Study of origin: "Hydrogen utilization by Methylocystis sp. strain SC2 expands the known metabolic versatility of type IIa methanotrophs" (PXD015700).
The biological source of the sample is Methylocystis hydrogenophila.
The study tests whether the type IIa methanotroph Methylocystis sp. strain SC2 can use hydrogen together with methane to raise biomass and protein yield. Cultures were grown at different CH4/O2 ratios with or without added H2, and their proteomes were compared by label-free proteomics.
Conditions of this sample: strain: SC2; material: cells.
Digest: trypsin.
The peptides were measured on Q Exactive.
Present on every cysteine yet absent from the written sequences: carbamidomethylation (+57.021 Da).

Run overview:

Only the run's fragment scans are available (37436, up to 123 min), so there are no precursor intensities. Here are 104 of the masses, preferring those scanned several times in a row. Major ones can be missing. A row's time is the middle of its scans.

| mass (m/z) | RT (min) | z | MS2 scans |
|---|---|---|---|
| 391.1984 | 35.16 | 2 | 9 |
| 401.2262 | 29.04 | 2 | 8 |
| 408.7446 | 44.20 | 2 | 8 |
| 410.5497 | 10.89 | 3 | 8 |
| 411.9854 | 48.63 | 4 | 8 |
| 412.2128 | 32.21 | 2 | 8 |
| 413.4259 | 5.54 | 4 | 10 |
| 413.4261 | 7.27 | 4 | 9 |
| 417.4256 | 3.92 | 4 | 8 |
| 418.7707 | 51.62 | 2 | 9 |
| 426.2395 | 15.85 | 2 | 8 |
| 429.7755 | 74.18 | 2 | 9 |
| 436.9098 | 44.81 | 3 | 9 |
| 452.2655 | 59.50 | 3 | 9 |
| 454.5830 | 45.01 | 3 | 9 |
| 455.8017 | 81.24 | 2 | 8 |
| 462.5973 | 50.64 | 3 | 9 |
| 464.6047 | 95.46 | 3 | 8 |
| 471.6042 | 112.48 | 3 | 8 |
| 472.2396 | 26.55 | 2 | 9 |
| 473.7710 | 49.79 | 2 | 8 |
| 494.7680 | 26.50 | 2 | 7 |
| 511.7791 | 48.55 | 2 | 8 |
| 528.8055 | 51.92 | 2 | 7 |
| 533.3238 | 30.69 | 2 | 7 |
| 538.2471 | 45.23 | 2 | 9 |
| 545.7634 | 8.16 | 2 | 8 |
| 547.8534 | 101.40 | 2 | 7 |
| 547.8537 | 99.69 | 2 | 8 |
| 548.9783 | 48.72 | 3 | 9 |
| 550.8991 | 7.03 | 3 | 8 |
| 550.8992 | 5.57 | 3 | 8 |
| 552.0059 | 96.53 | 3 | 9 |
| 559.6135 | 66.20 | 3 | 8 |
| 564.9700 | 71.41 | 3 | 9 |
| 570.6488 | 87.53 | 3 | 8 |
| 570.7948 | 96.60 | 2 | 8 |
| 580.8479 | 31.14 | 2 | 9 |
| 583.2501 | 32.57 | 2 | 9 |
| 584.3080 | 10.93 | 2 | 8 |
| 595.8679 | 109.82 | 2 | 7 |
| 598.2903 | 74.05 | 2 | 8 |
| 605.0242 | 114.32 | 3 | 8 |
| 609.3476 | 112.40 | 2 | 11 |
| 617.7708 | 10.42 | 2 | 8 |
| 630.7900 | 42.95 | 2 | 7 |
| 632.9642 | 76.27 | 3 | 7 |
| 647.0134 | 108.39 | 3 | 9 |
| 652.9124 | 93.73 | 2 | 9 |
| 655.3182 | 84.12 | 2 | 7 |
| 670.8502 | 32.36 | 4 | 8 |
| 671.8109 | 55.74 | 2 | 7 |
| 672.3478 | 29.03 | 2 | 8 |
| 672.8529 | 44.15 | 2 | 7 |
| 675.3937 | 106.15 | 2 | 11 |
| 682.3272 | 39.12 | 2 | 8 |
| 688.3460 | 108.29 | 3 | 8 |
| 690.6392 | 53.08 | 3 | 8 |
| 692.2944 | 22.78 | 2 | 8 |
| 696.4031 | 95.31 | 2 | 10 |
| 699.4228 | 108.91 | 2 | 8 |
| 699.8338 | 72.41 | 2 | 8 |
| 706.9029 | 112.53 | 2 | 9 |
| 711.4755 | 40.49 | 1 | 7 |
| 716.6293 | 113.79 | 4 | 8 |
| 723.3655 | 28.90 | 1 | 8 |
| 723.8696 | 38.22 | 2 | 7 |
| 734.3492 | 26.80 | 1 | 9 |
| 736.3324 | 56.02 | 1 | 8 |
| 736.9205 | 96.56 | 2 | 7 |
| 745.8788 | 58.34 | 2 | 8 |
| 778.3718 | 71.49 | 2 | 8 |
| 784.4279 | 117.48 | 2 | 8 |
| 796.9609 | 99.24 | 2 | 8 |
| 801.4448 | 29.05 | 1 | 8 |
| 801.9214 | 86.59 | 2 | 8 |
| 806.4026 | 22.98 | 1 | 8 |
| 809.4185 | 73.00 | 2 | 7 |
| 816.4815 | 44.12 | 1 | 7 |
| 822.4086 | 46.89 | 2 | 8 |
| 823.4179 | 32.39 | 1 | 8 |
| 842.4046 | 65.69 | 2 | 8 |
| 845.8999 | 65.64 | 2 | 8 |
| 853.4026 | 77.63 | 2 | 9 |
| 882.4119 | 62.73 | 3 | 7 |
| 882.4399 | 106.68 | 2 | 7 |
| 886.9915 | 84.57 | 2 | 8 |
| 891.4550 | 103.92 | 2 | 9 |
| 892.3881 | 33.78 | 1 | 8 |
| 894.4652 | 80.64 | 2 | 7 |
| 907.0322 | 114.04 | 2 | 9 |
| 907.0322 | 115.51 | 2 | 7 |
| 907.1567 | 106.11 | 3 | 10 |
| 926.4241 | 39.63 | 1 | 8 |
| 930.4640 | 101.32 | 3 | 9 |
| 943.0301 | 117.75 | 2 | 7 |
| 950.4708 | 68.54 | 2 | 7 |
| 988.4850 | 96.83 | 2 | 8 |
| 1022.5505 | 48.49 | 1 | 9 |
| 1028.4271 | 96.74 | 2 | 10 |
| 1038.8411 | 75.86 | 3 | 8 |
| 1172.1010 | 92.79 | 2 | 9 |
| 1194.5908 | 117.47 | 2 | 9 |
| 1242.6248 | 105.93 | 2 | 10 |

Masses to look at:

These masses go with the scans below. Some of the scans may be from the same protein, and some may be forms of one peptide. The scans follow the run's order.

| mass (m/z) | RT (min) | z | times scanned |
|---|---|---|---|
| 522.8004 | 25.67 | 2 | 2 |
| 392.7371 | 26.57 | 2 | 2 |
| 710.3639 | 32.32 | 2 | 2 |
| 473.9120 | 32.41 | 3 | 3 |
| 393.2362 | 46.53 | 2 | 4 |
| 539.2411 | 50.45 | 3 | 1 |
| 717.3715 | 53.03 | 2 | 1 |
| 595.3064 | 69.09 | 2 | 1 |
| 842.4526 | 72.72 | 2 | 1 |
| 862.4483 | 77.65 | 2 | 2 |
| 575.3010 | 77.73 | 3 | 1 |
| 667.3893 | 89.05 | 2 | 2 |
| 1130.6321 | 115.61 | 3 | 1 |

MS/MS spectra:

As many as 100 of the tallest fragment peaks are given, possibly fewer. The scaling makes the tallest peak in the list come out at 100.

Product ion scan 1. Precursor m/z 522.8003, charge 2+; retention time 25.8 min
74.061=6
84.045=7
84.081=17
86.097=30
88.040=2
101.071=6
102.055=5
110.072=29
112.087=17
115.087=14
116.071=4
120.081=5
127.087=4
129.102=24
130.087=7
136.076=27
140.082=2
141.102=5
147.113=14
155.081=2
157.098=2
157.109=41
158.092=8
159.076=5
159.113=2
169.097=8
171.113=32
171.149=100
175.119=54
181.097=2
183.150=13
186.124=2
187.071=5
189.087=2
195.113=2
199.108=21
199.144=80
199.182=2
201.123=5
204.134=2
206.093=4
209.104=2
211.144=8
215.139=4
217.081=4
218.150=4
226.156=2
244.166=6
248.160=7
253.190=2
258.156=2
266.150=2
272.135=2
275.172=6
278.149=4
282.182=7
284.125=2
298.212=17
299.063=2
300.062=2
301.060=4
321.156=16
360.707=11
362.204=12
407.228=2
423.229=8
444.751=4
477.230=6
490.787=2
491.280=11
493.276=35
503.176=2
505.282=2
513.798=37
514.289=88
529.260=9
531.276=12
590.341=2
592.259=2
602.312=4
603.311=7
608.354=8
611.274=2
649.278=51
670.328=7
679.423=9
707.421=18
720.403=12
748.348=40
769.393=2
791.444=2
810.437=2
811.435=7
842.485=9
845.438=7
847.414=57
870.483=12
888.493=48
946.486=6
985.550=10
Peak annotations:
imm. R-17: 112.087
imm. Y: 136.076
y1-18: 157.109
y1-17: 158.092
y1: 175.119
internal-PAP: 266.150
y2-17: 321.156
y6(2+): 360.707
y8(2+): 444.751
parent-18(2+): 513.798
parent-17(2+): 514.289
b6-18: 590.341
b6: 608.354
a7: 679.423
b7: 707.421
y6: 720.403
y7: 791.444
a8: 842.485
b8: 870.483
y8: 888.493
Leading candidate: RPAPVSVYR
Confidence in the match: firm
Alternatives: nothing close
From: Fur family transcriptional regulator (F7D13_13385, A0ABX6EKL7, Methylocystis rosea)

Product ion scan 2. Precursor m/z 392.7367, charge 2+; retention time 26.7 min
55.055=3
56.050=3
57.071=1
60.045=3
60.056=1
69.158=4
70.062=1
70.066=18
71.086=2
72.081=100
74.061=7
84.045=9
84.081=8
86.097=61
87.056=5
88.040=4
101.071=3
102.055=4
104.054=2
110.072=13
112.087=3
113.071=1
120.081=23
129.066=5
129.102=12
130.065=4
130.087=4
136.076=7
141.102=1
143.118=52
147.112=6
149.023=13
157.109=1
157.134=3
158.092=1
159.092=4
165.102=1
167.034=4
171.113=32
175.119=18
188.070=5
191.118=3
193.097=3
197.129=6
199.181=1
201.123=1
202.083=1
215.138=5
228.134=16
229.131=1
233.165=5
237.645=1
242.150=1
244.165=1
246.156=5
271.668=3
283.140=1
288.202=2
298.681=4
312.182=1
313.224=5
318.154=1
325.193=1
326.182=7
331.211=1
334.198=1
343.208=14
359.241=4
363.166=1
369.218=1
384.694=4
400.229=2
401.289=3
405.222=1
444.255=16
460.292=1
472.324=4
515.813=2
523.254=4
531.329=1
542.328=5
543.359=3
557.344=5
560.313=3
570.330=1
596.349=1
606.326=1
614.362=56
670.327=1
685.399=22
Peak annotations:
imm. P: 70.066
imm. V: 72.081
imm. T: 74.061
imm. L/I: 86.097
internal-AG-28: 101.071
imm. R-17: 112.087
internal-AG: 129.066
a2: 143.118
y1-18: 157.109
y1-17: 158.092
b2: 171.113
y1: 175.119
internal-LT-18: 197.129
internal-LT: 215.138
b3: 228.134
y2-17: 229.131
internal-AGL: 242.150
y2: 246.156
y6-18(2+): 298.681
y3-17: 326.182
y7-18(2+): 334.198
y3: 343.208
y4: 444.255
y5: 557.344
y6-18: 596.349
y6: 614.362
y7: 685.399
Leading candidate: VAGLTPAR
Confidence in the match: firm
Alternatives: nothing close
From: Fur family transcriptional regulator (F7D13_13385, A0ABX6EKL7, Methylocystis rosea)

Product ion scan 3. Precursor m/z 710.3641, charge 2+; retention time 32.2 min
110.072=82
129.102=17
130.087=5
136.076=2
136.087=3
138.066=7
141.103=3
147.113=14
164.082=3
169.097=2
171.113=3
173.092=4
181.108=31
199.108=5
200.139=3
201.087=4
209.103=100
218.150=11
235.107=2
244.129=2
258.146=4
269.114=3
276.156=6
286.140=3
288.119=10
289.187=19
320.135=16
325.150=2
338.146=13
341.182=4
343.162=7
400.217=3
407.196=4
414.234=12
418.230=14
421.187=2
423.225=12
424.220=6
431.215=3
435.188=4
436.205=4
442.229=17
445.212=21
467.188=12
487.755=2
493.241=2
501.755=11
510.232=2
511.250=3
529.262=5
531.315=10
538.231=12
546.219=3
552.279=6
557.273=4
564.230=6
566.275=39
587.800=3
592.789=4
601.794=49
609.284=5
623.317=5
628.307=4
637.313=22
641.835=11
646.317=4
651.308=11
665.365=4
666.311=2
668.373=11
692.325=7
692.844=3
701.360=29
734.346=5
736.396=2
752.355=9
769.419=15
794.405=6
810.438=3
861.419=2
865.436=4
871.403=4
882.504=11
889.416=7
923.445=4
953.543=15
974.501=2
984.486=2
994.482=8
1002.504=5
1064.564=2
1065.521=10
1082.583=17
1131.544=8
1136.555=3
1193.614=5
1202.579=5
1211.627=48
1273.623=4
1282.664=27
Peak annotations:
imm. H: 110.072
y1-18: 129.102
y1-17: 130.087
y1: 147.113
internal-AE-28: 173.092
a2: 181.108
y2-18: 200.139
internal-AE: 201.087
b2: 209.103
y2: 218.150
y3: 289.187
b3-18: 320.135
b3: 338.146
y4-18: 400.217
y4: 418.230
b8-18(2+): 436.205
b8(2+): 445.212
b4: 467.188
b9(2+): 501.755
a5: 510.232
y5: 531.315
b5: 538.231
b10-18(2+): 557.273
b10(2+): 566.275
b11-18(2+): 592.789
b11(2+): 601.794
a6: 623.317
b12-18(2+): 628.307
b12(2+): 637.313
y12(2+): 641.835
b6: 651.308
y6: 668.373
parent-18(2+): 701.360
b7-18: 734.346
b7: 752.355
y7: 769.419
a8: 861.419
b8-18: 871.403
y8: 882.504
b8: 889.416
y9: 953.543
a9: 974.501
b9-18: 984.486
b9: 1002.504
y10-18: 1064.564
y10: 1082.583
b10: 1131.544
y11-18: 1193.614
b11: 1202.579
y11: 1211.627
b12: 1273.623
y12: 1282.664
Leading candidate: HAEEALTHLEAAK
Confidence in the match: firm
Alternatives: nothing close
From: Metal-binding protein SmbP (F7D13_06055, A0ABX6EGA7, Methylocystis rosea)

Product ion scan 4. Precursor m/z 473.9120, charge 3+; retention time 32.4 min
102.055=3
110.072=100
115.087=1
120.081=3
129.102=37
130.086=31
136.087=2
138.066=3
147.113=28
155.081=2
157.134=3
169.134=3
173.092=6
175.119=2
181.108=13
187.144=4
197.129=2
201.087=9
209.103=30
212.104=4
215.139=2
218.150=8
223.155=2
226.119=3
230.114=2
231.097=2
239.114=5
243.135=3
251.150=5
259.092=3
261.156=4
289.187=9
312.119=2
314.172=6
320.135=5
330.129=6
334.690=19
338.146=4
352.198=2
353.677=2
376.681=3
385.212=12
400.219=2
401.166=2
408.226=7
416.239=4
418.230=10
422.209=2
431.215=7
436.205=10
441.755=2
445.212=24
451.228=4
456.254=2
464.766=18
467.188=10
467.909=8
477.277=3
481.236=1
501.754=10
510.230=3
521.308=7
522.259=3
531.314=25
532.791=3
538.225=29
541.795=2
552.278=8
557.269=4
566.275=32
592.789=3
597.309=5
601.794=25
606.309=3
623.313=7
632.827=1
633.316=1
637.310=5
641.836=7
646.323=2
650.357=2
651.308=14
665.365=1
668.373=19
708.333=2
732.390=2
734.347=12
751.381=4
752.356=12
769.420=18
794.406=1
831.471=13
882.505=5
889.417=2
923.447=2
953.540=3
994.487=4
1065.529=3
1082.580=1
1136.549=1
The same neutral mass as scan 3, in a different charge state and at about the same time. Shared peaks include that scan's y4, y5, y6, y7, y8, y9, y10 and y12(2+).
Peak annotations:
imm. E: 102.055
imm. H: 110.072
y1-18: 129.102
y1-17: 130.086
y1: 147.113
internal-AE-28: 173.092
a2: 181.108
internal-LT-28: 187.144
internal-LT-18: 197.129
internal-AE: 201.087
b2: 209.103
internal-LT: 215.139
y2: 218.150
internal-HL-28: 223.155
internal-EE-28: 231.097
internal-TH: 239.114
internal-LE: 243.135
internal-HL: 251.150
internal-EE: 259.092
y3: 289.187
internal-AEE-18: 312.119
internal-EAL: 314.172
b3-18: 320.135
internal-AEE: 330.129
y6(2+): 334.690
b3: 338.146
internal-LTH: 352.198
b7(2+): 376.681
y7(2+): 385.212
y4-18: 400.219
internal-AEEA: 401.166
y4: 418.230
b8-18(2+): 436.205
y8(2+): 441.755
b8(2+): 445.212
internal-HLEA: 451.228
b4: 467.188
parent-18(3+): 467.909
y9(2+): 477.277
b9(2+): 501.754
a5: 510.230
y5: 531.314
y10-18(2+): 532.791
b5: 538.225
y10(2+): 541.795
b10-18(2+): 557.269
b10(2+): 566.275
b11-18(2+): 592.789
y11-18(2+): 597.309
b11(2+): 601.794
a6: 623.313
y12-18(2+): 632.827
y12-17(2+): 633.316
b12(2+): 637.310
y12(2+): 641.836
y6-18: 650.357
b6: 651.308
y6: 668.373
b7-18: 734.347
b7: 752.356
y7: 769.420
y8: 882.505
b8: 889.417
y9: 953.540
y10: 1082.580
Leading candidate: HAEEALTHLEAAK
Confidence in the match: firm
Alternatives: nothing close
From: Metal-binding protein SmbP (F7D13_06055, A0ABX6EGA7, Methylocystis rosea)

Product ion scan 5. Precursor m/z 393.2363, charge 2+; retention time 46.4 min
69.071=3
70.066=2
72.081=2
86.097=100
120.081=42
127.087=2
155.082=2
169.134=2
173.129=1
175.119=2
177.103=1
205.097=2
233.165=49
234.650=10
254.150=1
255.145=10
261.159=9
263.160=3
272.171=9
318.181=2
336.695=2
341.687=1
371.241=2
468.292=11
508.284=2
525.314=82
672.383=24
Peak annotations:
imm. P: 70.066
imm. V: 72.081
imm. L/I: 86.097
imm. F: 120.081
internal-GP-28: 127.087
internal-GP: 155.082
y1: 175.119
internal-FG-28: 177.103
internal-FG: 205.097
a2: 233.165
y4(2+): 234.650
internal-GPV: 254.150
y2-17: 255.145
b2: 261.159
y5(2+): 263.160
y2: 272.171
b3: 318.181
y6(2+): 336.695
y3: 371.241
y4: 468.292
y5-17: 508.284
y5: 525.314
y6: 672.383
Leading candidate: IFGPVPR
Confidence in the match: firm
Alternatives: nothing close
From: Large ribosomal subunit protein uL14 (rplN, A0A9W6LTK0, Methylocystis echinoides)

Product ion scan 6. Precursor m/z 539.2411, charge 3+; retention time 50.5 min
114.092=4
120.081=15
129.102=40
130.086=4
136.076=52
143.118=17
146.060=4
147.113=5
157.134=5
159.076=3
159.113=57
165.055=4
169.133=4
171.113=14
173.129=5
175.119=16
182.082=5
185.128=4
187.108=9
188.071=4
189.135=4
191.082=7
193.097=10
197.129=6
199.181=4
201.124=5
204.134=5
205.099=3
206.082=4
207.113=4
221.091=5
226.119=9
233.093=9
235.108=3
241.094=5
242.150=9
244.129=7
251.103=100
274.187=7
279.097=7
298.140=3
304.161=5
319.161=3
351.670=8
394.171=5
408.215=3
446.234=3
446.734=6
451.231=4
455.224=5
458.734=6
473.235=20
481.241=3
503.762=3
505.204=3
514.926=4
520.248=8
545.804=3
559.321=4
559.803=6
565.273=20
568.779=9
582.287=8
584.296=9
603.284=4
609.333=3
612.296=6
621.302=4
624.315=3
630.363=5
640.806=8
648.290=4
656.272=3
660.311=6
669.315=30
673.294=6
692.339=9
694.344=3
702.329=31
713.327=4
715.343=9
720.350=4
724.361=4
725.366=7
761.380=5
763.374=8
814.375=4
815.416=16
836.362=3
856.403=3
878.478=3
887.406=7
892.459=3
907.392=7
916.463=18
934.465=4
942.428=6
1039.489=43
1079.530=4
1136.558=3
Peak annotations:
imm. F: 120.081
imm. Y: 136.076
y1: 175.119
internal-YG-28: 193.097
internal-YG: 221.091
y3(2+): 226.119
a2: 251.103
b2: 279.097
y2: 304.161
y5(2+): 351.670
y6(2+): 408.215
y3: 451.231
y7(2+): 458.734
y4: 565.273
y9(2+): 568.779
y10-18(2+): 603.284
y10(2+): 612.296
y11(2+): 640.806
y12-18(2+): 660.311
y12(2+): 669.315
y5: 702.329
y6: 815.416
y7: 916.463
y8: 1079.530
y9: 1136.558
Leading candidate: DYGGSGYTLHNFER
Confidence in the match: firm
Alternatives: nothing close
From: Beta/gamma crystallin 'Greek key' domain-containing protein (F7D13_02105, A0ABX6EG26, Methylocystis rosea)

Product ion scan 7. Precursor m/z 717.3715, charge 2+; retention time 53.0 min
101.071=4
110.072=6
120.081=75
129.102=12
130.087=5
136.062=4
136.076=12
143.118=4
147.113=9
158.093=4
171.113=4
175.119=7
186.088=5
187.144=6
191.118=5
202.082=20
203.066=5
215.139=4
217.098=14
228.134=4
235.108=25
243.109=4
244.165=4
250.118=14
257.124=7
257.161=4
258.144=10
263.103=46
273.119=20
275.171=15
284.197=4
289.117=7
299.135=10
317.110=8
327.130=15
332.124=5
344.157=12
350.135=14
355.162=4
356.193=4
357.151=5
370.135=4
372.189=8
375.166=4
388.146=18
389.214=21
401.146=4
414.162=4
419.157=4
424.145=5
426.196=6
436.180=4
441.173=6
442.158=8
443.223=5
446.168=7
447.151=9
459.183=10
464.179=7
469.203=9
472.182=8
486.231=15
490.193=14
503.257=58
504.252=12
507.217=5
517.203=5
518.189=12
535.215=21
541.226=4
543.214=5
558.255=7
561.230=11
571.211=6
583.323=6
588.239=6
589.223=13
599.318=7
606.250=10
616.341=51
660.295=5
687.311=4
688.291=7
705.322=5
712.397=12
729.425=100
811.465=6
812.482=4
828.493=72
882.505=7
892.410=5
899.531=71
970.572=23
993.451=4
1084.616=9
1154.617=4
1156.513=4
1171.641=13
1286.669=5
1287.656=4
Peak annotations:
imm. Q: 101.071
imm. F: 120.081
y1-18: 129.102
y1-17: 130.087
internal-AV-28: 143.118
y1: 147.113
internal-NA-28: 158.093
internal-AV: 171.113
internal-NA: 186.088
internal-SN: 202.082
internal-DS: 203.066
internal-IN: 228.134
a2: 235.108
internal-NQ: 243.109
internal-NAA: 257.124
y2-18: 257.161
y2-17: 258.144
b2: 263.103
internal-SNA: 273.119
y2: 275.171
internal-AVL: 284.197
internal-DSN: 317.110
b3-18: 332.124
internal-SNAA: 344.157
b3: 350.135
internal-NAAV: 356.193
internal-NNQ: 357.151
y3-17: 372.189
internal-DSNA: 388.146
y3: 389.214
a4: 436.180
b4-18: 446.168
b4-17: 447.151
b4: 464.179
y4-17: 486.231
y4: 503.257
a5: 507.217
b5-18: 517.203
b5-17: 518.189
b5: 535.215
b6-18: 588.239
b6-17: 589.223
y5-17: 599.318
b6: 606.250
y5: 616.341
b7-18: 687.311
b7-17: 688.291
b7: 705.322
y6-17: 712.397
y6: 729.425
y7-17: 811.465
y7: 828.493
y8-17: 882.505
y8: 899.531
y9: 970.572
y10: 1084.616
y11-17: 1154.617
y11: 1171.641
y12: 1286.669
Leading candidate: FDSNAAVLINNQK
Confidence in the match: firm
Alternatives: nothing close
From: Large ribosomal subunit protein uL14 (rplN, A0A9W6LTK0, Methylocystis echinoides)

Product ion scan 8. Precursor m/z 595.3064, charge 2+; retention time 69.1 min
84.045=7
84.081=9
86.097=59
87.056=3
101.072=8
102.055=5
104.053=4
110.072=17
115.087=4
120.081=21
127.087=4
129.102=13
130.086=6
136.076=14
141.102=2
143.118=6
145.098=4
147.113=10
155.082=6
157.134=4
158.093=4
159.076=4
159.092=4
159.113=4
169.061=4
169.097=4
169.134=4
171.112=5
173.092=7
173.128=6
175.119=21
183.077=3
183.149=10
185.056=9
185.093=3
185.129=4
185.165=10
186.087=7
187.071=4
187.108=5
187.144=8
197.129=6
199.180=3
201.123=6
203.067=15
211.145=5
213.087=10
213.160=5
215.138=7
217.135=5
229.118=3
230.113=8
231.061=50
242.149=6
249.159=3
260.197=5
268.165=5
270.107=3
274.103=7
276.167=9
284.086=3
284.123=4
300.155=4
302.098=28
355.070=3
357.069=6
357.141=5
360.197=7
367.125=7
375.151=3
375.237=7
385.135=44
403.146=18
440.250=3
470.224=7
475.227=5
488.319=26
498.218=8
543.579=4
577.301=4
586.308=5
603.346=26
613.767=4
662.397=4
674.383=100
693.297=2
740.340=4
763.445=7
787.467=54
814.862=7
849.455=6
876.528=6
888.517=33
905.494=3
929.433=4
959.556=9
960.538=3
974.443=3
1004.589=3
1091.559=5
Peak annotations:
imm. L/I: 86.097
internal-AT-28: 145.098
internal-AT-18: 155.082
internal-IA-28: 157.134
y1-17: 158.093
internal-DA-28: 159.076
internal-AT: 173.092
internal-VT-28: 173.128
y1: 175.119
internal-IA: 185.129
internal-LV-28: 185.165
internal-DA: 187.071
internal-TI-28: 187.144
internal-TI-18: 197.129
internal-VT: 201.123
a2: 203.067
internal-LV: 213.160
internal-TI: 215.138
internal-DL: 229.118
b2: 231.061
a3: 274.103
y2: 276.167
b3-18: 284.086
internal-IAD: 300.155
b3: 302.098
a4: 375.151
y3: 375.237
b4-18: 385.135
b4: 403.146
y4: 488.319
b5-18: 498.218
parent-18(2+): 586.308
y5: 603.346
y6: 674.383
y7: 787.467
y8: 888.517
y9: 959.556
Leading candidate: DDATIADLVTR
Confidence in the match: firm
Alternatives: nothing close
From: Uncharacterized protein (F7D13_10910, A0ABX6EKR6, Methylocystis rosea)

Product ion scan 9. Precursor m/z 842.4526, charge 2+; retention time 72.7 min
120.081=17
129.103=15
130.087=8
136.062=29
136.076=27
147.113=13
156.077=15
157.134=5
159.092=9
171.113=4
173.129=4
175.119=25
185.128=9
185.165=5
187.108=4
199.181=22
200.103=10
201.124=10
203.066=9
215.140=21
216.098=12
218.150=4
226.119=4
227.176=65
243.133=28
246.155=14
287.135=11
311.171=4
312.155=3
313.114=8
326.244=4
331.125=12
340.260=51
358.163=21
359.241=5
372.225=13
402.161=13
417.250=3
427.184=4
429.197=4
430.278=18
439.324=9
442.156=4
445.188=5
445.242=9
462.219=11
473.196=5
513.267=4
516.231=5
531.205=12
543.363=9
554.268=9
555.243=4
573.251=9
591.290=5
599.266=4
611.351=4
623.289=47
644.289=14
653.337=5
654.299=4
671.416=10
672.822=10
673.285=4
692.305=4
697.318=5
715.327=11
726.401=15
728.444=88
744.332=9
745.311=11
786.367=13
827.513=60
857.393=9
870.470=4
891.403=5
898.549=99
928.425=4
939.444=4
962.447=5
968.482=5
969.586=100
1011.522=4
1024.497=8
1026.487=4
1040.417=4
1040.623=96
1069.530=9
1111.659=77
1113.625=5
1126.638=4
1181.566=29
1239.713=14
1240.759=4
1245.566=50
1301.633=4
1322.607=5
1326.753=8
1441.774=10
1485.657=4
Peak annotations:
internal-IA-28: 157.134
internal-AV: 171.113
y1: 175.119
internal-IA: 185.128
internal-QA: 200.103
internal-DS: 203.066
a2: 215.140
internal-SQ: 216.098
b2: 243.133
y2: 246.155
internal-SQA: 287.135
internal-DSQ-18: 313.114
internal-DSQ: 331.125
b3: 358.163
y3: 359.241
internal-DSQA: 402.161
b4-18: 427.184
y4: 430.278
b4: 445.188
y5: 543.363
b5-18: 555.243
b5: 573.251
b6: 644.289
y6: 671.416
b7-18: 697.318
b7: 715.327
y7: 728.444
b8: 786.367
y8: 827.513
b9: 857.393
y9: 898.549
b10-17: 939.444
y10: 969.586
y11: 1040.623
y12: 1111.659
y13: 1239.713
y14: 1326.753
y15: 1441.774
Leading candidate: LEDSQAAAAVGQIALAR
Confidence in the match: firm
Alternatives: nothing close
From: Glutamate 5-kinase (proB, A0ABX6EM33, Methylocystis rosea)

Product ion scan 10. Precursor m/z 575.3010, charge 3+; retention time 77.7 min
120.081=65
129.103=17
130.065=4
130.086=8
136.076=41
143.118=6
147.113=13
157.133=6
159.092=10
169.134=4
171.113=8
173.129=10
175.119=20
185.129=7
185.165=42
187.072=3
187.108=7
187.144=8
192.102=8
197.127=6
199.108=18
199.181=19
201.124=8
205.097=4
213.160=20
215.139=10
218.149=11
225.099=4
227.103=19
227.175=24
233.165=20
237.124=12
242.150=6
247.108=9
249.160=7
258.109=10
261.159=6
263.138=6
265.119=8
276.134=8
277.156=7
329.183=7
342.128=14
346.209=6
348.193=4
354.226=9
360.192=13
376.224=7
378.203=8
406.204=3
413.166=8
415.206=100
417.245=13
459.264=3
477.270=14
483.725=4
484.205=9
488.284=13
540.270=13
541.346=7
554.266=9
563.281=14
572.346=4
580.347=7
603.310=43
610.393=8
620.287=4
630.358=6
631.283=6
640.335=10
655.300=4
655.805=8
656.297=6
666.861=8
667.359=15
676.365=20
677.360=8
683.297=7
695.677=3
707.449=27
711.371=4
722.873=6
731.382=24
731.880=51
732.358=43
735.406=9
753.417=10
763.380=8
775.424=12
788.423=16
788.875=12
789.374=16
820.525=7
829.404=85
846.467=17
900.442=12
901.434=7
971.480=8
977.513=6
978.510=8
Peak annotations:
y1-18: 129.103
y1-17: 130.086
imm. Y: 136.076
y1: 147.113
y2-17: 201.124
y2: 218.149
a2: 237.124
b2-18: 247.108
internal-DAA: 258.109
b2: 265.119
y3-17: 329.183
internal-PED: 342.128
y3: 346.209
internal-YLA: 348.193
b3-18: 360.192
internal-LVY: 376.224
b3: 378.203
y8-18(2+): 406.204
internal-APED: 413.166
y8(2+): 415.206
y4: 417.245
b4-18: 459.264
b4: 477.270
internal-PEDAA: 484.205
y5: 488.284
y6: 603.310
b5: 640.335
y7: 732.358
b6-18: 735.406
b6: 753.417
y8: 829.404
y9: 900.442
y10: 971.480
Leading candidate: YTLVYLAAPEDAAQAK
Confidence in the match: firm
Alternatives: nothing close
From: Lactoylglutathione lyase (F7D13_04515, A0ABX6EGV7, Methylocystis rosea)

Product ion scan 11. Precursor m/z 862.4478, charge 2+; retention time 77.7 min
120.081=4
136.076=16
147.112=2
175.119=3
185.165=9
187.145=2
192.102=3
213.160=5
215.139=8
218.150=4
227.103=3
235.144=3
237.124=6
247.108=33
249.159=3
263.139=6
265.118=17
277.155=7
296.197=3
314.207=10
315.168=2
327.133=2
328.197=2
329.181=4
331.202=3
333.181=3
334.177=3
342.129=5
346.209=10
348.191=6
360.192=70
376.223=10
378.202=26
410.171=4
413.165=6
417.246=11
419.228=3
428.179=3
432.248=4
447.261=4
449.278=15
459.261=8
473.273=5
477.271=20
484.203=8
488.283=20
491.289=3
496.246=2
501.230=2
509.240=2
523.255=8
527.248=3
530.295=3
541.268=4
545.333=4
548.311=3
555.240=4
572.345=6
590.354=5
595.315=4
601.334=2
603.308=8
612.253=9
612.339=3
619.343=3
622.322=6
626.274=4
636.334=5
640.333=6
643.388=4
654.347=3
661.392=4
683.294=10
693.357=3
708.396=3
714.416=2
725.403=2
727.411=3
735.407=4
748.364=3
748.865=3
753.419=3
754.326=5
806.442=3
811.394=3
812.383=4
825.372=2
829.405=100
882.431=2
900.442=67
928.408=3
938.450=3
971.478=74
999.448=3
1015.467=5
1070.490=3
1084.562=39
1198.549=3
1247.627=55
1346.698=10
The same neutral mass as scan 10, at another charge and at about the same time. Shared peaks include scan 10's y2, y3, y4, y5, y6, y8, y9 and y10.
Peak annotations:
imm. Y: 136.076
y1: 147.112
internal-LV-28: 185.165
internal-TL-28: 187.145
internal-LV: 213.160
internal-TL: 215.139
y2: 218.150
internal-PE: 227.103
internal-VY-28: 235.144
a2: 237.124
b2-18: 247.108
internal-YL-28: 249.159
internal-VY: 263.139
b2: 265.118
internal-YL: 277.155
internal-TLV-18: 296.197
internal-TLV: 314.207
y3-18: 328.197
y3-17: 329.181
internal-PED: 342.129
y3: 346.209
internal-YLA: 348.191
b3-18: 360.192
internal-LVY: 376.223
b3: 378.202
internal-APED: 413.165
y4: 417.246
internal-YLAA: 419.228
internal-VYLA: 447.261
a4: 449.278
b4-18: 459.261
b4: 477.271
internal-PEDAA: 484.203
y5: 488.283
y6: 603.308
a5: 612.339
b5-18: 622.322
b5: 640.333
b6-18: 735.407
b6: 753.419
b7-18: 806.442
y8-18: 811.394
y8-17: 812.383
y8: 829.405
y9-18: 882.431
y9: 900.442
y10: 971.478
y11: 1084.562
y12: 1247.627
y13: 1346.698
Leading candidate: YTLVYLAAPEDAAQAK
Confidence in the match: firm
Alternatives: nothing close
From: Lactoylglutathione lyase (F7D13_04515, A0ABX6EGV7, Methylocystis rosea)

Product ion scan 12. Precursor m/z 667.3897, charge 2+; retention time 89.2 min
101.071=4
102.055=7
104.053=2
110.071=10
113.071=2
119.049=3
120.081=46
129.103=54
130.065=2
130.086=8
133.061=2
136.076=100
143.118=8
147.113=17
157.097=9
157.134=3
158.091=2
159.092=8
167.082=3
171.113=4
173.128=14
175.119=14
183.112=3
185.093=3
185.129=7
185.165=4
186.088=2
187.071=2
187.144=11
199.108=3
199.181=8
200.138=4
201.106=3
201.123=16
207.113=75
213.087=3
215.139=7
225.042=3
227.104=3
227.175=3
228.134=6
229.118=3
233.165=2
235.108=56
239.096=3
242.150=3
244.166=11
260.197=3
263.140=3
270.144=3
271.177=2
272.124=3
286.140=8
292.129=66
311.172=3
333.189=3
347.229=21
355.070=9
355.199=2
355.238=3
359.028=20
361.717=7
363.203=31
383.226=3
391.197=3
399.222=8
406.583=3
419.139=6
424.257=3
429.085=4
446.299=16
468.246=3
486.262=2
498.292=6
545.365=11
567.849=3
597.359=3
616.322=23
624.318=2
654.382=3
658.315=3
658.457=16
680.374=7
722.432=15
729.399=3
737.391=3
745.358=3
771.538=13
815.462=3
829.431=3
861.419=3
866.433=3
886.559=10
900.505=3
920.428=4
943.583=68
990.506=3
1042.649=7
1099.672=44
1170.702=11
Peak annotations:
y1-18: 129.103
y1-17: 130.086
imm. Y: 136.076
y1: 147.113
internal-GV: 157.097
internal-SI-28: 173.128
internal-SI-18: 183.112
internal-II-28: 199.181
internal-SI: 201.123
a2: 207.113
internal-II: 227.175
internal-AGV: 228.134
internal-DI: 229.118
b2: 235.108
y2: 260.197
internal-VGD: 272.124
internal-GDI: 286.140
b3: 292.129
y3: 347.229
a4: 363.203
b4: 391.197
internal-GDII: 399.222
y4: 446.299
y5: 545.365
b7-18: 658.315
y7: 771.538
y8: 886.559
y9: 943.583
y10: 1042.649
y11: 1099.672
y12: 1170.702
Leading candidate: YAGVGDIIVVSIK
Confidence in the match: firm
Alternatives: nothing close
From: Large ribosomal subunit protein uL14 (rplN, A0A9W6LTK0, Methylocystis echinoides)

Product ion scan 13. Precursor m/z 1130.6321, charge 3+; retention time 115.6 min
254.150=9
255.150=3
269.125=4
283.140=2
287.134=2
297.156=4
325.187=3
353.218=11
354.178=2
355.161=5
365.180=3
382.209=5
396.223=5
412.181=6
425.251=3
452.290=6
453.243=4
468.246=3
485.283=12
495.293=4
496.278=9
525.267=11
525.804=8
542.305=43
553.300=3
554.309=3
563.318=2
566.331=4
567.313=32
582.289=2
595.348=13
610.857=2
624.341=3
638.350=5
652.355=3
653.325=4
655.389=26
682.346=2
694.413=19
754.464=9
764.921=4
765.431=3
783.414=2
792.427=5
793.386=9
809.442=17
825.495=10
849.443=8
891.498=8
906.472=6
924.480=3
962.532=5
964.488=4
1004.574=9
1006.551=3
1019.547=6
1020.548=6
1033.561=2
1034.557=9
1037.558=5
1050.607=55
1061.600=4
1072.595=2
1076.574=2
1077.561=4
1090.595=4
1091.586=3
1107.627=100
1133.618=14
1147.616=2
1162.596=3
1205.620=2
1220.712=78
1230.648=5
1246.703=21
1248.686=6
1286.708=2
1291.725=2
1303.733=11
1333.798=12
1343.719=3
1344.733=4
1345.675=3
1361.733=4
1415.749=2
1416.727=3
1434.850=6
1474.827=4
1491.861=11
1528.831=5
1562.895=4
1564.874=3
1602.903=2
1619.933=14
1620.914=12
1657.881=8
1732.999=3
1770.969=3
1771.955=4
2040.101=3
Peak annotations:
internal-PGV: 254.150
internal-GPN: 269.125
internal-GPQ: 283.140
internal-GAGT: 287.134
internal-PQA: 297.156
internal-PGAV: 325.187
internal-PGVV: 353.218
internal-GPQA: 354.178
internal-PGAE: 355.161
internal-IGPN: 382.209
internal-IGPQ: 396.223
internal-PGVVV: 452.290
internal-PGAEI: 468.246
y4: 485.283
internal-PGAVIG: 495.293
b5: 496.278
internal-PGAEIG: 525.267
y10(2+): 525.804
y5: 542.305
y11(2+): 554.309
internal-PQAVIG: 566.331
internal-PGVVVD: 567.313
b6: 595.348
y12(2+): 610.857
y6: 655.389
b7: 694.413
y7: 754.464
b8: 809.442
y8: 825.495
a11: 1006.551
b11: 1034.557
y10: 1050.607
y23(2+): 1072.595
y11-17: 1090.595
y11: 1107.627
b12: 1133.618
y12: 1220.712
b13: 1246.703
b14: 1303.733
y13: 1333.798
y14: 1434.850
y15-17: 1474.827
y15: 1491.861
b17: 1528.831
y16: 1562.895
y17-17: 1602.903
y17: 1619.933
b18: 1657.881
y18: 1732.999
b19: 1770.969
Leading candidate: LEPGVVVDPGAVIGPGAEIGAGTIIGPQAVIGPNVR
Confidence in the match: firm
Alternatives: nothing close
From: UDP-3-O-acylglucosamine N-acyltransferase (lpxD, A0ABX6EEN5, Methylocystis rosea)

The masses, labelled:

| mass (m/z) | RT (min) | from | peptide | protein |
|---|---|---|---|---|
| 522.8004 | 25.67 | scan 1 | RPAPVSVYR | Fur family transcriptional regulator (A0ABX6EKL7) |
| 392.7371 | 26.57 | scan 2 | VAGLTPAR | Fur family transcriptional regulator (A0ABX6EKL7) |
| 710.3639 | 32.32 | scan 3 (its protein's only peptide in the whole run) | HAEEALTHLEAAK | Metal-binding protein SmbP (A0ABX6EGA7) (rests on one peptide) |
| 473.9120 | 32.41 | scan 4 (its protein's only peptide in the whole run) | HAEEALTHLEAAK | Metal-binding protein SmbP (A0ABX6EGA7) (rests on one peptide) |
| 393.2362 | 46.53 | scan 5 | IFGPVPR | rplN |
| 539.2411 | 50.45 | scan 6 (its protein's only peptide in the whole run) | DYGGSGYTLHNFER | Beta/gamma crystallin 'Greek key' domain-containing protein (A0ABX6EG26) (rests on one peptide) |
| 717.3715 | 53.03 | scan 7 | FDSNAAVLINNQK | rplN |
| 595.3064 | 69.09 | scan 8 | DDATIADLVTR | Uncharacterized protein (A0ABX6EKR6) |
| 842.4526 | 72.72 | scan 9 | LEDSQAAAAVGQIALAR | proB |
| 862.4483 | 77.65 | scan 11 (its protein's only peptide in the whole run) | YTLVYLAAPEDAAQAK | Lactoylglutathione lyase (A0ABX6EGV7) (rests on one peptide) |
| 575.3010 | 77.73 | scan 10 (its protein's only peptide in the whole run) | YTLVYLAAPEDAAQAK | Lactoylglutathione lyase (A0ABX6EGV7) (rests on one peptide) |
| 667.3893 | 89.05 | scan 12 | YAGVGDIIVVSIK | rplN |
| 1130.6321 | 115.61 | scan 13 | LEPGVVVDPGAVIGPGAEIGAGTIIGPQAVIGPNVR | lpxD |

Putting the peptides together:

- Scans 1 and 2: 2 peptides of Fur family transcriptional regulator (F7D13_13385, A0ABX6EKL7, Methylocystis rosea). These scans cover residues 14-21 and 51-59 of its 143 residues.
- Scans 5, 7 and 12: 3 peptides of Large ribosomal subunit protein uL14 (rplN, A0A9W6LTK0, Methylocystis echinoides). These scans cover residues 32-44, 79-91 and 98-104 of its 122 residues.